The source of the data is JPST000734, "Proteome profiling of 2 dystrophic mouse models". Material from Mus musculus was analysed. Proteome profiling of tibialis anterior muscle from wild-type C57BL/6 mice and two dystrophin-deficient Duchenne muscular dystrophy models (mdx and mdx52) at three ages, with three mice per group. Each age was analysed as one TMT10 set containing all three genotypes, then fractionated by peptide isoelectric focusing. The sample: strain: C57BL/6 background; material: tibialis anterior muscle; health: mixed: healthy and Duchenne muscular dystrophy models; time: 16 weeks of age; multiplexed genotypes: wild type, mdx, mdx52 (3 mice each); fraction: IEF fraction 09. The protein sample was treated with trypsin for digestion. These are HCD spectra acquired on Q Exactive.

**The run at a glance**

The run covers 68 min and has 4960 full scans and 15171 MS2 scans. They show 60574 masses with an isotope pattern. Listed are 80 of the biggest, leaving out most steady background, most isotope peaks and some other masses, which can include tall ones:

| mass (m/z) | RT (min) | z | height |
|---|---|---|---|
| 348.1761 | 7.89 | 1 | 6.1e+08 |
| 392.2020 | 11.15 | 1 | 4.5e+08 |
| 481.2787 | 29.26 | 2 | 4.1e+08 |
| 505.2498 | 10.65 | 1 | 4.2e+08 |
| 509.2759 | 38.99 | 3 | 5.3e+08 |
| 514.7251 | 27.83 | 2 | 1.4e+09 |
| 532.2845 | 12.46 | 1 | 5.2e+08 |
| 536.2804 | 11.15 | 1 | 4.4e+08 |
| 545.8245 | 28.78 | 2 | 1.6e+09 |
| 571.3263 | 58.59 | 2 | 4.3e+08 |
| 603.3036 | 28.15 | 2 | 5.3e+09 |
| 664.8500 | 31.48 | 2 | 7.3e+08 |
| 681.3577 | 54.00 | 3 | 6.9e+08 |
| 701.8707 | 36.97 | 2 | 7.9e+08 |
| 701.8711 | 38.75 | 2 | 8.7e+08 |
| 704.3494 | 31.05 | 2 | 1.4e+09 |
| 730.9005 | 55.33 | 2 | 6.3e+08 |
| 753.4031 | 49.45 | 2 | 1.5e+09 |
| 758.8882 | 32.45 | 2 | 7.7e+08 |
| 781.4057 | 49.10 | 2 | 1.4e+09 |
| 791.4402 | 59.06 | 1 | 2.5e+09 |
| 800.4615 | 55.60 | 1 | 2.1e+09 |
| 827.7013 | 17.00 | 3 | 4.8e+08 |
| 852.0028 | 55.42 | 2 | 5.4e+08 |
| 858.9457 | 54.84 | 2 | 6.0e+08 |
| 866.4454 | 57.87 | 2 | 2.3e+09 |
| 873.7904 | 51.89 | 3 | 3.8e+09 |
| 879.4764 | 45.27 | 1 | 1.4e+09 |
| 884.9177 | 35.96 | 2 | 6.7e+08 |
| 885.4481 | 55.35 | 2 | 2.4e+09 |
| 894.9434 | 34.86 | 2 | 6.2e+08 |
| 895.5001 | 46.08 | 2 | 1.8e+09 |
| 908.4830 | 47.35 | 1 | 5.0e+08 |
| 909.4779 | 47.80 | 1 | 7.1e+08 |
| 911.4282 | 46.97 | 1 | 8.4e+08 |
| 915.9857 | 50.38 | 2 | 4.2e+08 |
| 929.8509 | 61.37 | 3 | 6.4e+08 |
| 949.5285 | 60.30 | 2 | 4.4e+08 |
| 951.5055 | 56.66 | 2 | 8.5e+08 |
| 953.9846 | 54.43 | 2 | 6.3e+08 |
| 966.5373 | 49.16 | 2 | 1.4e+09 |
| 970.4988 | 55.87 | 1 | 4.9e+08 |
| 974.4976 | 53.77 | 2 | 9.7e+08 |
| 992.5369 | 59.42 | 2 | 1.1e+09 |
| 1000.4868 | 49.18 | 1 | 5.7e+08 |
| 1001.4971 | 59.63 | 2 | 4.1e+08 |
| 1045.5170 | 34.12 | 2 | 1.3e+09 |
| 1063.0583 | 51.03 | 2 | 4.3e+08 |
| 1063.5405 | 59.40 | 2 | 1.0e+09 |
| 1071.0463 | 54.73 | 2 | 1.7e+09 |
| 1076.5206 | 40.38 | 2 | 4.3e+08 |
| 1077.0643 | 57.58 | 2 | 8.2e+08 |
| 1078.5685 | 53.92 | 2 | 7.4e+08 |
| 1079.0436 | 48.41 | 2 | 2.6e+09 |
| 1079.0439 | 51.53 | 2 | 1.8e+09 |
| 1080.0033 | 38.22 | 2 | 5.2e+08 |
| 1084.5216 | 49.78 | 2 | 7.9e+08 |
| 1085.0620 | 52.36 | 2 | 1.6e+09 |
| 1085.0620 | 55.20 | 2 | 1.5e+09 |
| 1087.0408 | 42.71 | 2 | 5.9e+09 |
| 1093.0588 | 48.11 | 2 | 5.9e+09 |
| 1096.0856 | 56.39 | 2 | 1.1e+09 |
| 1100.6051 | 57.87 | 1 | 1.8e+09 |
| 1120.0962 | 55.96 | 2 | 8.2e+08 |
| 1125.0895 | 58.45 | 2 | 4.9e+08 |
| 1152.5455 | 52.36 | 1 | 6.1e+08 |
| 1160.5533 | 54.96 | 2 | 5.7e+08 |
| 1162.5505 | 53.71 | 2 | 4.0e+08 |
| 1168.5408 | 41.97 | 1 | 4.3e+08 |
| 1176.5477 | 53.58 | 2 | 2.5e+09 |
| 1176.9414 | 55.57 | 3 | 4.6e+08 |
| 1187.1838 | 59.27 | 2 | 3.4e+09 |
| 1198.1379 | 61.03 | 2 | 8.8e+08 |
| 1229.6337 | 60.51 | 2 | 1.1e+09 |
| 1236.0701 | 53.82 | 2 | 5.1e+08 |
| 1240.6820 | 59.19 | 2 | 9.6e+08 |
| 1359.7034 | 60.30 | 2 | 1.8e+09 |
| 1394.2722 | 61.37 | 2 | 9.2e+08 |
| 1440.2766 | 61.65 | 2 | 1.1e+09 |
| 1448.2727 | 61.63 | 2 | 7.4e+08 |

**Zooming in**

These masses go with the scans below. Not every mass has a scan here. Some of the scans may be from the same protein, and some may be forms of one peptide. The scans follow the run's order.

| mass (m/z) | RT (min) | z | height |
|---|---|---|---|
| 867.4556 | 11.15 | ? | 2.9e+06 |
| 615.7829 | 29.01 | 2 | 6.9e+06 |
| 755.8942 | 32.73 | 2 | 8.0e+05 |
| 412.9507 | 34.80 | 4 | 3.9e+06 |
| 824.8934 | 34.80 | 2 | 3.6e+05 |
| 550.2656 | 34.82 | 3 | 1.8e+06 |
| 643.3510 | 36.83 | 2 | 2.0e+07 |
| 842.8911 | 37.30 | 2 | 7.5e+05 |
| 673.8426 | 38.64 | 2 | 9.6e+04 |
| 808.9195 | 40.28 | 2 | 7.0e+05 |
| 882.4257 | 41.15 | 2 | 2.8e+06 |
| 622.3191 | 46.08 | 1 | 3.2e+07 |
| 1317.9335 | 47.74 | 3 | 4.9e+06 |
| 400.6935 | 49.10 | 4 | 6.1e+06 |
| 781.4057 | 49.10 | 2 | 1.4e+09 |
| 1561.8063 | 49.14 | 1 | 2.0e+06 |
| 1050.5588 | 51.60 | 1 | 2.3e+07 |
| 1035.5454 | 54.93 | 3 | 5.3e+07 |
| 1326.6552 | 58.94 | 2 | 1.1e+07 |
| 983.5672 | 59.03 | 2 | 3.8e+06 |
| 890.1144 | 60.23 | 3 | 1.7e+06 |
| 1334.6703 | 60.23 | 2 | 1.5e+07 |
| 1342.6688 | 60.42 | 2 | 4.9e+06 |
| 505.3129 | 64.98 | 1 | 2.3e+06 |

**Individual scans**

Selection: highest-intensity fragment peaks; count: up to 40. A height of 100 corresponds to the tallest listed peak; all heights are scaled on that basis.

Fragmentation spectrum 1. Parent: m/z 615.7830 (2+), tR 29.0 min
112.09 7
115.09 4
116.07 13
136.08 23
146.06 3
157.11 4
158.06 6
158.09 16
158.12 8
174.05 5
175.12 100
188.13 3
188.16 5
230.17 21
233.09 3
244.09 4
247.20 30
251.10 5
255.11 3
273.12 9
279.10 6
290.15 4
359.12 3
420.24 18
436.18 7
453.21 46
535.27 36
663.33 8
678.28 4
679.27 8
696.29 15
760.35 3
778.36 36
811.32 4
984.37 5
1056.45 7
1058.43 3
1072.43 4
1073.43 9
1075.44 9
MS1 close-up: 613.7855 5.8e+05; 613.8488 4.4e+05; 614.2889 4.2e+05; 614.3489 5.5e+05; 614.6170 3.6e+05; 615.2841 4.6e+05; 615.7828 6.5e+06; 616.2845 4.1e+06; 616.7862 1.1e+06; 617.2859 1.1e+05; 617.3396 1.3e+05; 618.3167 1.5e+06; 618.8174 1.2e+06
Identified fragments: 175.12 [y1], 453.21 [y3], 778.36 [b4], 535.27 [b2], 136.08 [imm(Y)], 230.17 [whole tag], 420.24 [b1], 158.09 [y1-17], 696.29 [y5], 273.12 [y2-17], 663.33 [b3], 679.27 [y5-17], 436.18 [y3-17], 1056.45 [b6], 112.09 [imm(R-17)], 279.10 [internal DY], 251.10 [internal DY-28], 678.28 [y5-18], 244.09 [internal DQ], 811.32 [y6], 157.11 [y1-18], 290.15 [y2], 359.12 [internal DQD], 760.35 [b4-18]
Interpretation: [TMT6plex]-W[Trp->Kynurenin]DQDYDR
Reliability: 0.90

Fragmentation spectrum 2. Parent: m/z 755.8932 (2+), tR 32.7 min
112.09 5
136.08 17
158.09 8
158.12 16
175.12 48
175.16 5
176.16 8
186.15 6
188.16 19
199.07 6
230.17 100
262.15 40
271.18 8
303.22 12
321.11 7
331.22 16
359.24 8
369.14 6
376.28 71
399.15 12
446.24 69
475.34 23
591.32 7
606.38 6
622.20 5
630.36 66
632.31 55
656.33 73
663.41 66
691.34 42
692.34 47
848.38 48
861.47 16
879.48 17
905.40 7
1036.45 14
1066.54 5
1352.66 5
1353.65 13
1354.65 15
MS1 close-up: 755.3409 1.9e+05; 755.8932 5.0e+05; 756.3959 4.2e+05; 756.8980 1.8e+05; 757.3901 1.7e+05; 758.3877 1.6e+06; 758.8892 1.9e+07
Identified fragments: 230.17 [whole tag], 376.28 [y1], 446.24 [b2], 663.41 [y4], 632.31 [b4], 848.38 [b6], 475.34 [y2], 879.48 [y6], 861.47 [y6-18], 331.22 [b1], 1036.45 [b8], 303.22 [a1], 905.40 [b7], 606.38 [y3]
Interpretation: [TMT6plex]-TN[Deamidated]ADTDGMVK[TMT6plex]
Reliability: 0.99

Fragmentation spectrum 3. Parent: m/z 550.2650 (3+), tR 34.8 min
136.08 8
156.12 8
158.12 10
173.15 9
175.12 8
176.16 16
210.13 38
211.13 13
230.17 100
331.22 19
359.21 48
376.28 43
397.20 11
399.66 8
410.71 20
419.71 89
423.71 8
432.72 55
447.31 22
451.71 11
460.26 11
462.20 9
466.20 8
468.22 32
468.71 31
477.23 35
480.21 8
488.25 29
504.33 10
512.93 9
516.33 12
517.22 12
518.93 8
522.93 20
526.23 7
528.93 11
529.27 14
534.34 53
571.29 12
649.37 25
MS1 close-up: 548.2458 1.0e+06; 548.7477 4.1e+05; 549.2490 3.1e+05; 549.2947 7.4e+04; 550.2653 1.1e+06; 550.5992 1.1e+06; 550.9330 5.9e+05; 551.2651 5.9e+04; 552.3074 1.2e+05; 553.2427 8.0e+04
Identified fragments: 230.17 [whole tag], 534.34 [y3], 359.21 [b1], 376.28 [y1], 488.25 [b2], 649.37 [y4], 447.31 [y2], 331.22 [a1], 529.27 [precursor-64^3 iso1], 571.29 [b3-64], 516.33 [y3-18], 528.93 [precursor-64^3], 460.26 [a2]
Interpretation: [TMT6plex]-EEM[Oxidation]VLDDSAK[TMT6plex] with a calcium ion in place of two protons (+37.947 Da) (unlocalised)
Reliability: 0.90

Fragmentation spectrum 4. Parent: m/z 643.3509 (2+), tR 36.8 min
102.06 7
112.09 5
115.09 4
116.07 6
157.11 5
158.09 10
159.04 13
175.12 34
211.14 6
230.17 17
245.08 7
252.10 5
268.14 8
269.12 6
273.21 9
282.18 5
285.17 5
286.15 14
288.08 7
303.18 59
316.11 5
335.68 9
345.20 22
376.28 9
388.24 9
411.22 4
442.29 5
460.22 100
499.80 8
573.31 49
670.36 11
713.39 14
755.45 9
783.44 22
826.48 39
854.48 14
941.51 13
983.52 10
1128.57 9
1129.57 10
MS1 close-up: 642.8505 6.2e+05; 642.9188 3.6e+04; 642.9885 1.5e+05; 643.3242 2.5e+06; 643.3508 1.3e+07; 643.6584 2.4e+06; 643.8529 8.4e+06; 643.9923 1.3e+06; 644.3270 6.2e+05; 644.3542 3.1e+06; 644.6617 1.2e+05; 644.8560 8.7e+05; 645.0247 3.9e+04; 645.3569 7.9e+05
Identified fragments: 460.22 [b2], 303.18 [y2], 573.31 [b3], 826.48 [y7], 175.12 [y1], 783.44 [b5], 345.20 [b1], 230.17 [whole tag], 713.39 [y6], 286.15 [y2-17], 854.48 [b6], 941.51 [y8], 670.36 [b4], 983.52 [b7], 158.09 [y1-17], 755.45 [a5], 102.06 [imm(E)], 211.14 [internal LP], 157.11 [y1-18], 285.17 [y2-18], 112.09 [imm(R-17)], 282.18 [internal PLA], 411.22 [internal PLAE]
Interpretation: [TMT6plex]-DDLPLAEQR
Reliability: 0.99

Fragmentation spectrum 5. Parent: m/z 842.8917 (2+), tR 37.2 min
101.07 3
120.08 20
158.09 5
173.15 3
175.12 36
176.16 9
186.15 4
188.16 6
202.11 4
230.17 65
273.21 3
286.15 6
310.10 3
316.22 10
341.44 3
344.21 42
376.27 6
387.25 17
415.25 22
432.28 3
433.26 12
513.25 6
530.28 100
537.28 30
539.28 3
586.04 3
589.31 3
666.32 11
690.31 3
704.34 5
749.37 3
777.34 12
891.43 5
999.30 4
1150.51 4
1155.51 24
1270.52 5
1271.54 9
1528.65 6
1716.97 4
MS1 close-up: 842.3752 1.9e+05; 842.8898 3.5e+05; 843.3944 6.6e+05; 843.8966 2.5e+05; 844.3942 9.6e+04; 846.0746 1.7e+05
Identified fragments: 530.28 [b3], 230.17 [whole tag], 344.21 [b1], 175.12 [y1], 537.28 [y4], 1155.51 [y9], 415.25 [b2], 120.08 [imm(F)], 387.25 [a2], 777.34 [b5], 666.32 [y5], 316.22 [a1], 286.15 [y2-17], 513.25 [b3-17], 1270.52 [y10], 158.09 [y1-17], 891.43 [y7-17], 690.31 [b4], 101.07 [imm(Q)]
Interpretation: [TMT6plex]-NAN[Deamidated]C[Carbamidomethyl]SIEESFQR
Reliability: 0.99

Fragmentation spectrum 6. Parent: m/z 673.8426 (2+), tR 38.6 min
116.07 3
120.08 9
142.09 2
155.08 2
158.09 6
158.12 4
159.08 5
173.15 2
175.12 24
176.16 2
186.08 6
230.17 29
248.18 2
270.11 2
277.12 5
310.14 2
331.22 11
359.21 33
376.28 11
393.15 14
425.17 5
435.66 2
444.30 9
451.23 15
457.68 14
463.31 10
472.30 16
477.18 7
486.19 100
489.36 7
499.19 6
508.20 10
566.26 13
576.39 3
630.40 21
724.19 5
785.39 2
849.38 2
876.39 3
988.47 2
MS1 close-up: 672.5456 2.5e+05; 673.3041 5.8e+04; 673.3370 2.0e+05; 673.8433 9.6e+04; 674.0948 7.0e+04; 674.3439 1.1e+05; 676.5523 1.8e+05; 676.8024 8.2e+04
Identified fragments: 359.21 [b1], 230.17 [whole tag], 175.12 [y1], 472.30 [b2], 451.23 [y3], 566.26 [y4], 331.22 [a1], 120.08 [imm(F)], 444.30 [a2], 158.09 [y1-17], 425.17 [internal PPDD], 310.14 [internal PPD], 988.47 [y8]
Interpretation: [TMT6plex]-EIPPDDFER
Reliability: 0.99

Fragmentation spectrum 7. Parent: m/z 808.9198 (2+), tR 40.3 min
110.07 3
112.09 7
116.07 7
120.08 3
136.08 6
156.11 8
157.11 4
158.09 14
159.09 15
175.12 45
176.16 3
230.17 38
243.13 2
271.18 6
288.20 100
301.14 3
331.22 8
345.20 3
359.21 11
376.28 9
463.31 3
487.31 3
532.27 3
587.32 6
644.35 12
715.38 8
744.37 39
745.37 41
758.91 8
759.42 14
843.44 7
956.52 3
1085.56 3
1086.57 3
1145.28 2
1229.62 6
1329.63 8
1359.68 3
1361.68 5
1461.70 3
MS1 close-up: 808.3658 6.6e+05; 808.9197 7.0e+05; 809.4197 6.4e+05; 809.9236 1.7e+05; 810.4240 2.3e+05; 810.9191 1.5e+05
Identified fragments: 288.20 [y2], 175.12 [y1], 230.17 [whole tag], 158.09 [y1-17], 359.21 [b1], 715.38 [b3], 1329.63 [b8], 331.22 [a1], 112.09 [imm(R-17)], 843.44 [b4], 587.32 [b2], 271.18 [y2-17], 157.11 [y1-18], 956.52 [b5], 532.27 [y4], 1086.57 [b6 iso1], 1085.56 [b6], 243.13 [internal LE]
Interpretation: [TMT6plex]-EK[Succinyl]QQLEEDLR
Reliability: 0.90

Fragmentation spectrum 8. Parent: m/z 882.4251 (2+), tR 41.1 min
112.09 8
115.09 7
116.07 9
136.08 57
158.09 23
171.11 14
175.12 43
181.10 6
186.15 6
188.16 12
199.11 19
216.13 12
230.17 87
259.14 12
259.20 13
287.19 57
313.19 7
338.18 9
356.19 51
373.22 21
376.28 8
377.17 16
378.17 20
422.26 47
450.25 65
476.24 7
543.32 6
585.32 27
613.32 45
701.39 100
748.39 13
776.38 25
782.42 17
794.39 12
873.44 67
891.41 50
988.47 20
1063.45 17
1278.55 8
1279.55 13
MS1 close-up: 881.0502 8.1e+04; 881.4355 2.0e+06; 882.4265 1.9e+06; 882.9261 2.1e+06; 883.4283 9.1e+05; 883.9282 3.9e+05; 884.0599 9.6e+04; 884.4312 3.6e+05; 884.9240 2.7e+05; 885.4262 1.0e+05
Identified fragments: 701.39 [y7], 230.17 [whole tag], 873.44 [y9], 450.25 [b2], 287.19 [b1], 136.08 [imm(Y)], 356.19 [y3-17], 891.41 [b5], 422.26 [a2], 613.32 [b3], 175.12 [y1], 585.32 [a3], 776.38 [b4], 158.09 [y1-17], 373.22 [y3], 988.47 [y10], 199.11 [internal PT], 1063.45 [b7], 171.11 [internal GL], 259.20 [a1], 748.39 [a4], 259.14 [y2-17], 112.09 [imm(R-17)], 1278.55 [b10], 543.32 [y5], 181.10 [internal PT-18]
Interpretation: [TMT6plex]-GYYYN[Deamidated]GDSAGLPTR
Reliability: 0.99

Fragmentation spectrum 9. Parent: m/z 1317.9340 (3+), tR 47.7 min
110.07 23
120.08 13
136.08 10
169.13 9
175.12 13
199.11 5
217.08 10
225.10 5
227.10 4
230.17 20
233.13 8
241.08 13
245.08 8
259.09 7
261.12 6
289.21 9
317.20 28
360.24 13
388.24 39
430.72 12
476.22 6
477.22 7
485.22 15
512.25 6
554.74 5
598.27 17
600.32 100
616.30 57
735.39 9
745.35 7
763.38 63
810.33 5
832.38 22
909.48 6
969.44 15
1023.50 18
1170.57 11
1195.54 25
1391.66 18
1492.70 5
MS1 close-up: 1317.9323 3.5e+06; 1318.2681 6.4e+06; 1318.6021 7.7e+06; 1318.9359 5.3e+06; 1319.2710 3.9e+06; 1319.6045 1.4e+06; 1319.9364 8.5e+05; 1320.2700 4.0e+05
Identified fragments: 600.32 [b4], 763.38 [b5], 616.30 [y5], 388.24 [b2], 317.20 [b1], 1195.54 [y10], 110.07 [imm(H)], 832.38 [y7], 230.17 [whole tag], 1391.66 [y12], 1023.50 [b7], 598.27 [y10^2], 485.22 [y8^2], 969.44 [y8], 360.24 [a2], 175.12 [y1], 120.08 [imm(F)], 241.08 [internal EE-18], 1170.57 [b8], 217.08 [internal SE], 136.08 [imm(Y)], 735.39 [a5], 289.21 [a1], 233.13 [internal YP-28], 245.08 [internal DE], 259.09 [internal EE], 745.35 [y6], 476.22 [y8-18^2], 261.12 [internal YP], 199.11 [internal TP], 1492.70 [y13], 225.10 [internal HS], 227.10 [internal PE]
Interpretation: [TMT6plex]-SAPDYPYFSEADEEEAGSSVVTPVPEHSEPSQER
Reliability: 0.90

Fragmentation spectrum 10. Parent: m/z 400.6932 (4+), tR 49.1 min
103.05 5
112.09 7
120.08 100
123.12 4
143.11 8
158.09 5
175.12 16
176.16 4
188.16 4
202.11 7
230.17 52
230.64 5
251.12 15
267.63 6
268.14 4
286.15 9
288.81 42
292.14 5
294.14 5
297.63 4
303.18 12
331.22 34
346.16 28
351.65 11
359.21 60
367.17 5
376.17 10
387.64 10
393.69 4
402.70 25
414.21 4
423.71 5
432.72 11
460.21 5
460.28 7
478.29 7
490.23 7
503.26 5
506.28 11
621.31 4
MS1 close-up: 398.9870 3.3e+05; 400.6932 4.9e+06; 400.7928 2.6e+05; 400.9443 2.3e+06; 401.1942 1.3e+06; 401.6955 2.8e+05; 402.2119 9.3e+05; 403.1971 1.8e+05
Identified fragments: none
Interpretation: unassigned

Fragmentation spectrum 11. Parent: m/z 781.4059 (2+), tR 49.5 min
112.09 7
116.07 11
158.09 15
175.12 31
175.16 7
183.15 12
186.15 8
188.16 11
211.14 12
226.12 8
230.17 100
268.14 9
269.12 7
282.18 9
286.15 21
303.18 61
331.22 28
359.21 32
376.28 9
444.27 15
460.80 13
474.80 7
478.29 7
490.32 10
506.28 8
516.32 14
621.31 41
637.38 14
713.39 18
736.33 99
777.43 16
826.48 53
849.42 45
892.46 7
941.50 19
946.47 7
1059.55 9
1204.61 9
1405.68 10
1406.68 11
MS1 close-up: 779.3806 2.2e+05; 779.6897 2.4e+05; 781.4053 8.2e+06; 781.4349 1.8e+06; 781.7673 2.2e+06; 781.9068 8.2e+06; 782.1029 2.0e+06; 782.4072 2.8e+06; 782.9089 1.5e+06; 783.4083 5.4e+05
Compared with scan 4, the neutral mass is about 276.11 Da heavier. The peaks in common include that scan's y1, y2, y6, y7 and y8. Moved by the same mass: scan 4's b1 to 621.31 (b3 here), b2 to 736.33 (b4 here), b3 to 849.42 (b5 here), b4 to 946.47 (b6 here), b5 to 1059.55 (b7 here).
Identified fragments: 230.17 [whole tag], 736.33 [b4], 303.18 [y2], 826.48 [y7], 849.42 [b5], 621.31 [b3], 359.21 [b1], 175.12 [y1], 331.22 [a1], 286.15 [y2-17], 941.50 [y8], 713.39 [y6], 158.09 [y1-17], 211.14 [internal LP], 183.15 [internal LP-28], 282.18 [internal PLA], 1059.55 [b7], 506.28 [b2], 946.47 [b6], 112.09 [imm(R-17)], 478.29 [a2]
Interpretation: [TMT6plex]-EFDDLPLAEQR
Reliability: 0.99

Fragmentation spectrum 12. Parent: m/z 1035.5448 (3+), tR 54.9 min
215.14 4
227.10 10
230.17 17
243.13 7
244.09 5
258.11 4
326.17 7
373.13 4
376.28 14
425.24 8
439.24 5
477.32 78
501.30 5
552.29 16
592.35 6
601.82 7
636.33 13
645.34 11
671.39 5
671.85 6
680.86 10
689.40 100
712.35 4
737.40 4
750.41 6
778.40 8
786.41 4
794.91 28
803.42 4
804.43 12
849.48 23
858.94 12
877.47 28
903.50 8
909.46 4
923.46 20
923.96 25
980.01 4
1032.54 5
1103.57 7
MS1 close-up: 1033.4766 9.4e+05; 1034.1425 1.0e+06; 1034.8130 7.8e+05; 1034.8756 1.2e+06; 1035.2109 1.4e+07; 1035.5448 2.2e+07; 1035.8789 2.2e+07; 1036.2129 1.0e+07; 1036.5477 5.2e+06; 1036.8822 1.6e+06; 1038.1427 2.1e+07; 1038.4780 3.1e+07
Identified fragments: none
Interpretation: unknown

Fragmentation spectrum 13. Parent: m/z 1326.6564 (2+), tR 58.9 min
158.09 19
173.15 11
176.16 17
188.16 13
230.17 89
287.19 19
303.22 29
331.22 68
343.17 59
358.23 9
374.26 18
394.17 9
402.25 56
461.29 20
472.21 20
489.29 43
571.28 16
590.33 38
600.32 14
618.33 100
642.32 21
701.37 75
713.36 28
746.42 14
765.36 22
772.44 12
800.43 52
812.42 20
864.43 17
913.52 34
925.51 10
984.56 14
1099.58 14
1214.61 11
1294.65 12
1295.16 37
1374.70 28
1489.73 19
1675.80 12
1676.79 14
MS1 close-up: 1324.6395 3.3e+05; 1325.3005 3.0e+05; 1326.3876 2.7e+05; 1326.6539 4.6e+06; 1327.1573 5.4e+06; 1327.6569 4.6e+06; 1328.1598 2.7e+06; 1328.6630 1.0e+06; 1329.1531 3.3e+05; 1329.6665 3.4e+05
Identified fragments: 618.33 [b4], 230.17 [whole tag], 701.37 [b5-64], 331.22 [b1], 343.17 [y3], 402.25 [b2], 800.43 [b6-64], 489.29 [b3], 590.33 [a4], 1295.16 [precursor-64^2 iso1], 913.52 [b7-64], 303.22 [a1], 713.36 [y7], 1374.70 [y13], 765.36 [b5], 642.32 [y6], 472.21 [y4], 461.29 [a3], 812.42 [y8], 158.09 [y1-17], 1489.73 [y14], 374.26 [a2], 864.43 [b6], 571.28 [y5], 1099.58 [b9-64], 984.56 [b8-64], 1676.79 [y16 iso1], 600.32 [b4-18], 1294.65 [precursor-64^2], 1675.80 [y16], 1214.61 [b10-64], 925.51 [y9]
Interpretation: [TMT6plex]-TASEM[Oxidation]VLADDNFSTIVAAVEE[Dehydrated]GR
Reliability: 0.75
Competing matches: [TMT6plex]-TASEM[Oxidation]VLADDNFSTIVAAVE[Dehydrated]EGR [0.10]; anything else [0.15]
The fragments leave the site open.

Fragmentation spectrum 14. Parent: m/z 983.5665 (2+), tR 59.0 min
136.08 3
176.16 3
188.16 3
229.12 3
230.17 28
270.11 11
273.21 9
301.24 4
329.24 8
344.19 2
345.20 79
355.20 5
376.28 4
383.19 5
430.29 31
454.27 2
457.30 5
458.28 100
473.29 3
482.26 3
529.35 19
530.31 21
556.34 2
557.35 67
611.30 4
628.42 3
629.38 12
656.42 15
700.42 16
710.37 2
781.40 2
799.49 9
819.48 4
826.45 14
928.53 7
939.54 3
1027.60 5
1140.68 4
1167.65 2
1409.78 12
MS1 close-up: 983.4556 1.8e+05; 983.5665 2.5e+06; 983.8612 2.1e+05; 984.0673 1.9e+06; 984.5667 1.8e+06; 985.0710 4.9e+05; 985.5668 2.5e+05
Identified fragments: 458.28 [b2], 345.20 [b1], 557.35 [b3], 430.29 [a2], 230.17 [whole tag], 530.31 [y3], 529.35 [a3], 700.42 [y5], 826.45 [b6], 1409.78 [y12], 629.38 [y4], 270.11 [internal PGD], 799.49 [y6], 928.53 [y7], 383.19 [internal PGDI], 1027.60 [y8], 1140.68 [y9], 376.28 [y1], 611.30 [internal PGDIVE], 473.29 [y2], 939.54 [b7], 482.26 [internal PGDIV], 229.12 [internal DI], 1167.65 [b9]
Interpretation: [TMT6plex]-DIVPGDIVEVAVGD[Dehydrated]K[TMT6plex]
Reliability: 0.90

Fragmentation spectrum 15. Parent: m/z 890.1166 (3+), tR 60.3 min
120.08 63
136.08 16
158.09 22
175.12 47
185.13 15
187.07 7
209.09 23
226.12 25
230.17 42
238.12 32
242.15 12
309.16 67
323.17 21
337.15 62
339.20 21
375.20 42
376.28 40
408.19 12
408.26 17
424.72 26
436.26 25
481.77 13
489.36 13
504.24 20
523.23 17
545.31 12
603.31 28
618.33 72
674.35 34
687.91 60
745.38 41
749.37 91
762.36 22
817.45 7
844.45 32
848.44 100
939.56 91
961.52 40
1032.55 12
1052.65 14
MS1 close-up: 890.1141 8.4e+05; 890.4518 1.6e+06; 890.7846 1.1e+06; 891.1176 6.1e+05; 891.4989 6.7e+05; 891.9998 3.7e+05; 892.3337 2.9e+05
Identified fragments: 848.44 [b6], 749.37 [b5], 618.33 [b4], 120.08 [imm(F)], 175.12 [y1], 230.17 [whole tag], 375.20 [y3], 745.38 [y7], 961.52 [b7], 674.35 [y6], 844.45 [y8], 603.31 [y5], 158.09 [y1-17], 504.24 [y4], 185.13 [internal LA], 1032.55 [b8], 242.15 [internal VAA], 187.07 [internal AD]
Interpretation: [TMT6plex]-TASEMVLADDNFSTIVAAVEE[Methyl]GR
Reliability: 0.85
Competing matches: anything else [0.15]

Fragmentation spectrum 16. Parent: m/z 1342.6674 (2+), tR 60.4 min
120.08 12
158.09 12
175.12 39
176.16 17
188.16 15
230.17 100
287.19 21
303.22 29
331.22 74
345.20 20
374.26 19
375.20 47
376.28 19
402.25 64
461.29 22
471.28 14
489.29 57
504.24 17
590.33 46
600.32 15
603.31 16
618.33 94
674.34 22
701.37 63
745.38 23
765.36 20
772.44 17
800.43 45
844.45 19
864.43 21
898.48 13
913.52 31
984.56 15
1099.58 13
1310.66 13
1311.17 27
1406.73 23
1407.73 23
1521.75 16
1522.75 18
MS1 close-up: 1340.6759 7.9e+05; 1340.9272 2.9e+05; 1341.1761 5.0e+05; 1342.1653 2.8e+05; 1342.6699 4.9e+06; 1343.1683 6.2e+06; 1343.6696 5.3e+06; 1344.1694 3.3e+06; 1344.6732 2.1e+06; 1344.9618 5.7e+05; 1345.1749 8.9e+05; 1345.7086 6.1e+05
Against scan 15, the neutral mass is about 15.99 Da heavier. Recurring here: scan 15's b4, y1, y3, y4, y5, y6, y7 and y8. Shifted by that mass: that scan's b5 to 765.36, b6 to 864.43.
Identified fragments: 230.17 [whole tag], 618.33 [b4], 331.22 [b1], 402.25 [b2], 701.37 [b5-64], 489.29 [b3], 375.20 [y3], 590.33 [a4], 800.43 [b6-64], 175.12 [y1], 913.52 [b7-64], 303.22 [a1], 1407.73 [y13 iso1], 1406.73 [y13], 745.38 [y7], 461.29 [a3], 674.34 [y6], 864.43 [b6], 765.36 [b5], 844.45 [y8], 374.26 [a2], 1522.75 [y14 iso1], 504.24 [y4], 603.31 [y5], 1521.75 [y14], 984.56 [b8-64], 600.32 [b4-18], 471.28 [b3-18], 1099.58 [b9-64], 158.09 [y1-17], 120.08 [imm(F)]
Interpretation: [TMT6plex]-TASEM[Oxidation]VLADDNFSTIVAAVEE[Methyl]GR
Reliability: 0.80
Competing matches: [TMT6plex]-TASEM[Oxidation]VLADDNFSTIVAAVE[Methyl]EGR [0.05]
The fragments leave the site open.

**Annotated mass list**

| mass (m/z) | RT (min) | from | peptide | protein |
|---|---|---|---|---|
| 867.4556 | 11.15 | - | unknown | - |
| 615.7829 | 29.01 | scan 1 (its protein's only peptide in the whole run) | [TMT6plex]-W[Trp->Kynurenin]DQDYDR | Twf2 (rests on one peptide) |
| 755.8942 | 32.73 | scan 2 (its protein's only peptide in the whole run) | [TMT6plex]-TN[Deamidated]ADTDGMVK[TMT6plex] | Dld (rests on one peptide) |
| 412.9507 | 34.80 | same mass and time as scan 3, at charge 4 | [TMT6plex]-EEM[Oxidation]VLDDSAK[TMT6plex] + a calcium ion in place of two protons (+37.947 Da) (site open) | Atp2a1 |
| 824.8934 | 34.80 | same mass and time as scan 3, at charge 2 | [TMT6plex]-EEM[Oxidation]VLDDSAK[TMT6plex] plus a calcium ion in place of two protons (+37.947 Da), site not determined | Atp2a1 |
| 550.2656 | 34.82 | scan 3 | [TMT6plex]-EEM[Oxidation]VLDDSAK[TMT6plex], carrying a calcium ion in place of two protons (+37.947 Da) at an undetermined site | Atp2a1 |
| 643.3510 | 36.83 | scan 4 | [TMT6plex]-DDLPLAEQR | Atp2a1 |
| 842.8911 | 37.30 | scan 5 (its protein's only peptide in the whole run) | [TMT6plex]-NAN[Deamidated]C[Carbamidomethyl]SIEESFQR | Hmgcl (rests on one peptide) |
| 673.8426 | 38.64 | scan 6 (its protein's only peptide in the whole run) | [TMT6plex]-EIPPDDFER | Atp11c (rests on one peptide) |
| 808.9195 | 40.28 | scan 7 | [TMT6plex]-EK[Succinyl]QQLEEDLR | Cacna1s |
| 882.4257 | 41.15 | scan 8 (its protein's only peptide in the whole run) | [TMT6plex]-GYYYN[Deamidated]GDSAGLPTR | Atg7 (rests on one peptide) |
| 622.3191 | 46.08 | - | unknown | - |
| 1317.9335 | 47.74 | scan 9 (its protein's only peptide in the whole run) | [TMT6plex]-SAPDYPYFSEADEEEAGSSVVTPVPEHSEPSQER | a variant or close relative of Cmya5 (rests on one peptide) |
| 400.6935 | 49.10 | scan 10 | unknown | - |
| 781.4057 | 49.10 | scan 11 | [TMT6plex]-EFDDLPLAEQR | Atp2a1 |
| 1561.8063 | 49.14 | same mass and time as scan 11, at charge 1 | [TMT6plex]-EFDDLPLAEQR | Atp2a1 |
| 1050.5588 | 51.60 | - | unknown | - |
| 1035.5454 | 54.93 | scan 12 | unknown | - |
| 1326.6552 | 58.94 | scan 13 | [TMT6plex]-TASEM[Oxidation]VLADDNFSTIVAAVEE[Dehydrated]GR (site uncertain) | Atp2a1 (or a close relative) |
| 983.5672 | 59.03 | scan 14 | [TMT6plex]-DIVPGDIVEVAVGD[Dehydrated]K[TMT6plex] | Atp2a1 (or a close relative) |
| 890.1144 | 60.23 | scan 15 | [TMT6plex]-TASEMVLADDNFSTIVAAVEE[Methyl]GR | Atp2a1 (or a close relative) |
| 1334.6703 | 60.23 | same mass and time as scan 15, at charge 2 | [TMT6plex]-TASEMVLADDNFSTIVAAVEE[Methyl]GR | Atp2a1 (or a close relative) |
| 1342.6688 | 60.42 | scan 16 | [TMT6plex]-TASEM[Oxidation]VLADDNFSTIVAAVEE[Methyl]GR (site uncertain) | Atp2a1 (or a close relative) |
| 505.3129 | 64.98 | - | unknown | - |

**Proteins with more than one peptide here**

- Scans 3, 4, 11, 13, 14, 15 and 16: 5 peptides of Sarcoplasmic/endoplasmic reticulum calcium ATPase 1 (Atp2a1, Q8R429). These scans cover residues 144-158, 574-583, 657-667 and 729-751 of its 994 residues. 2 of the peptides could also come from a close relative.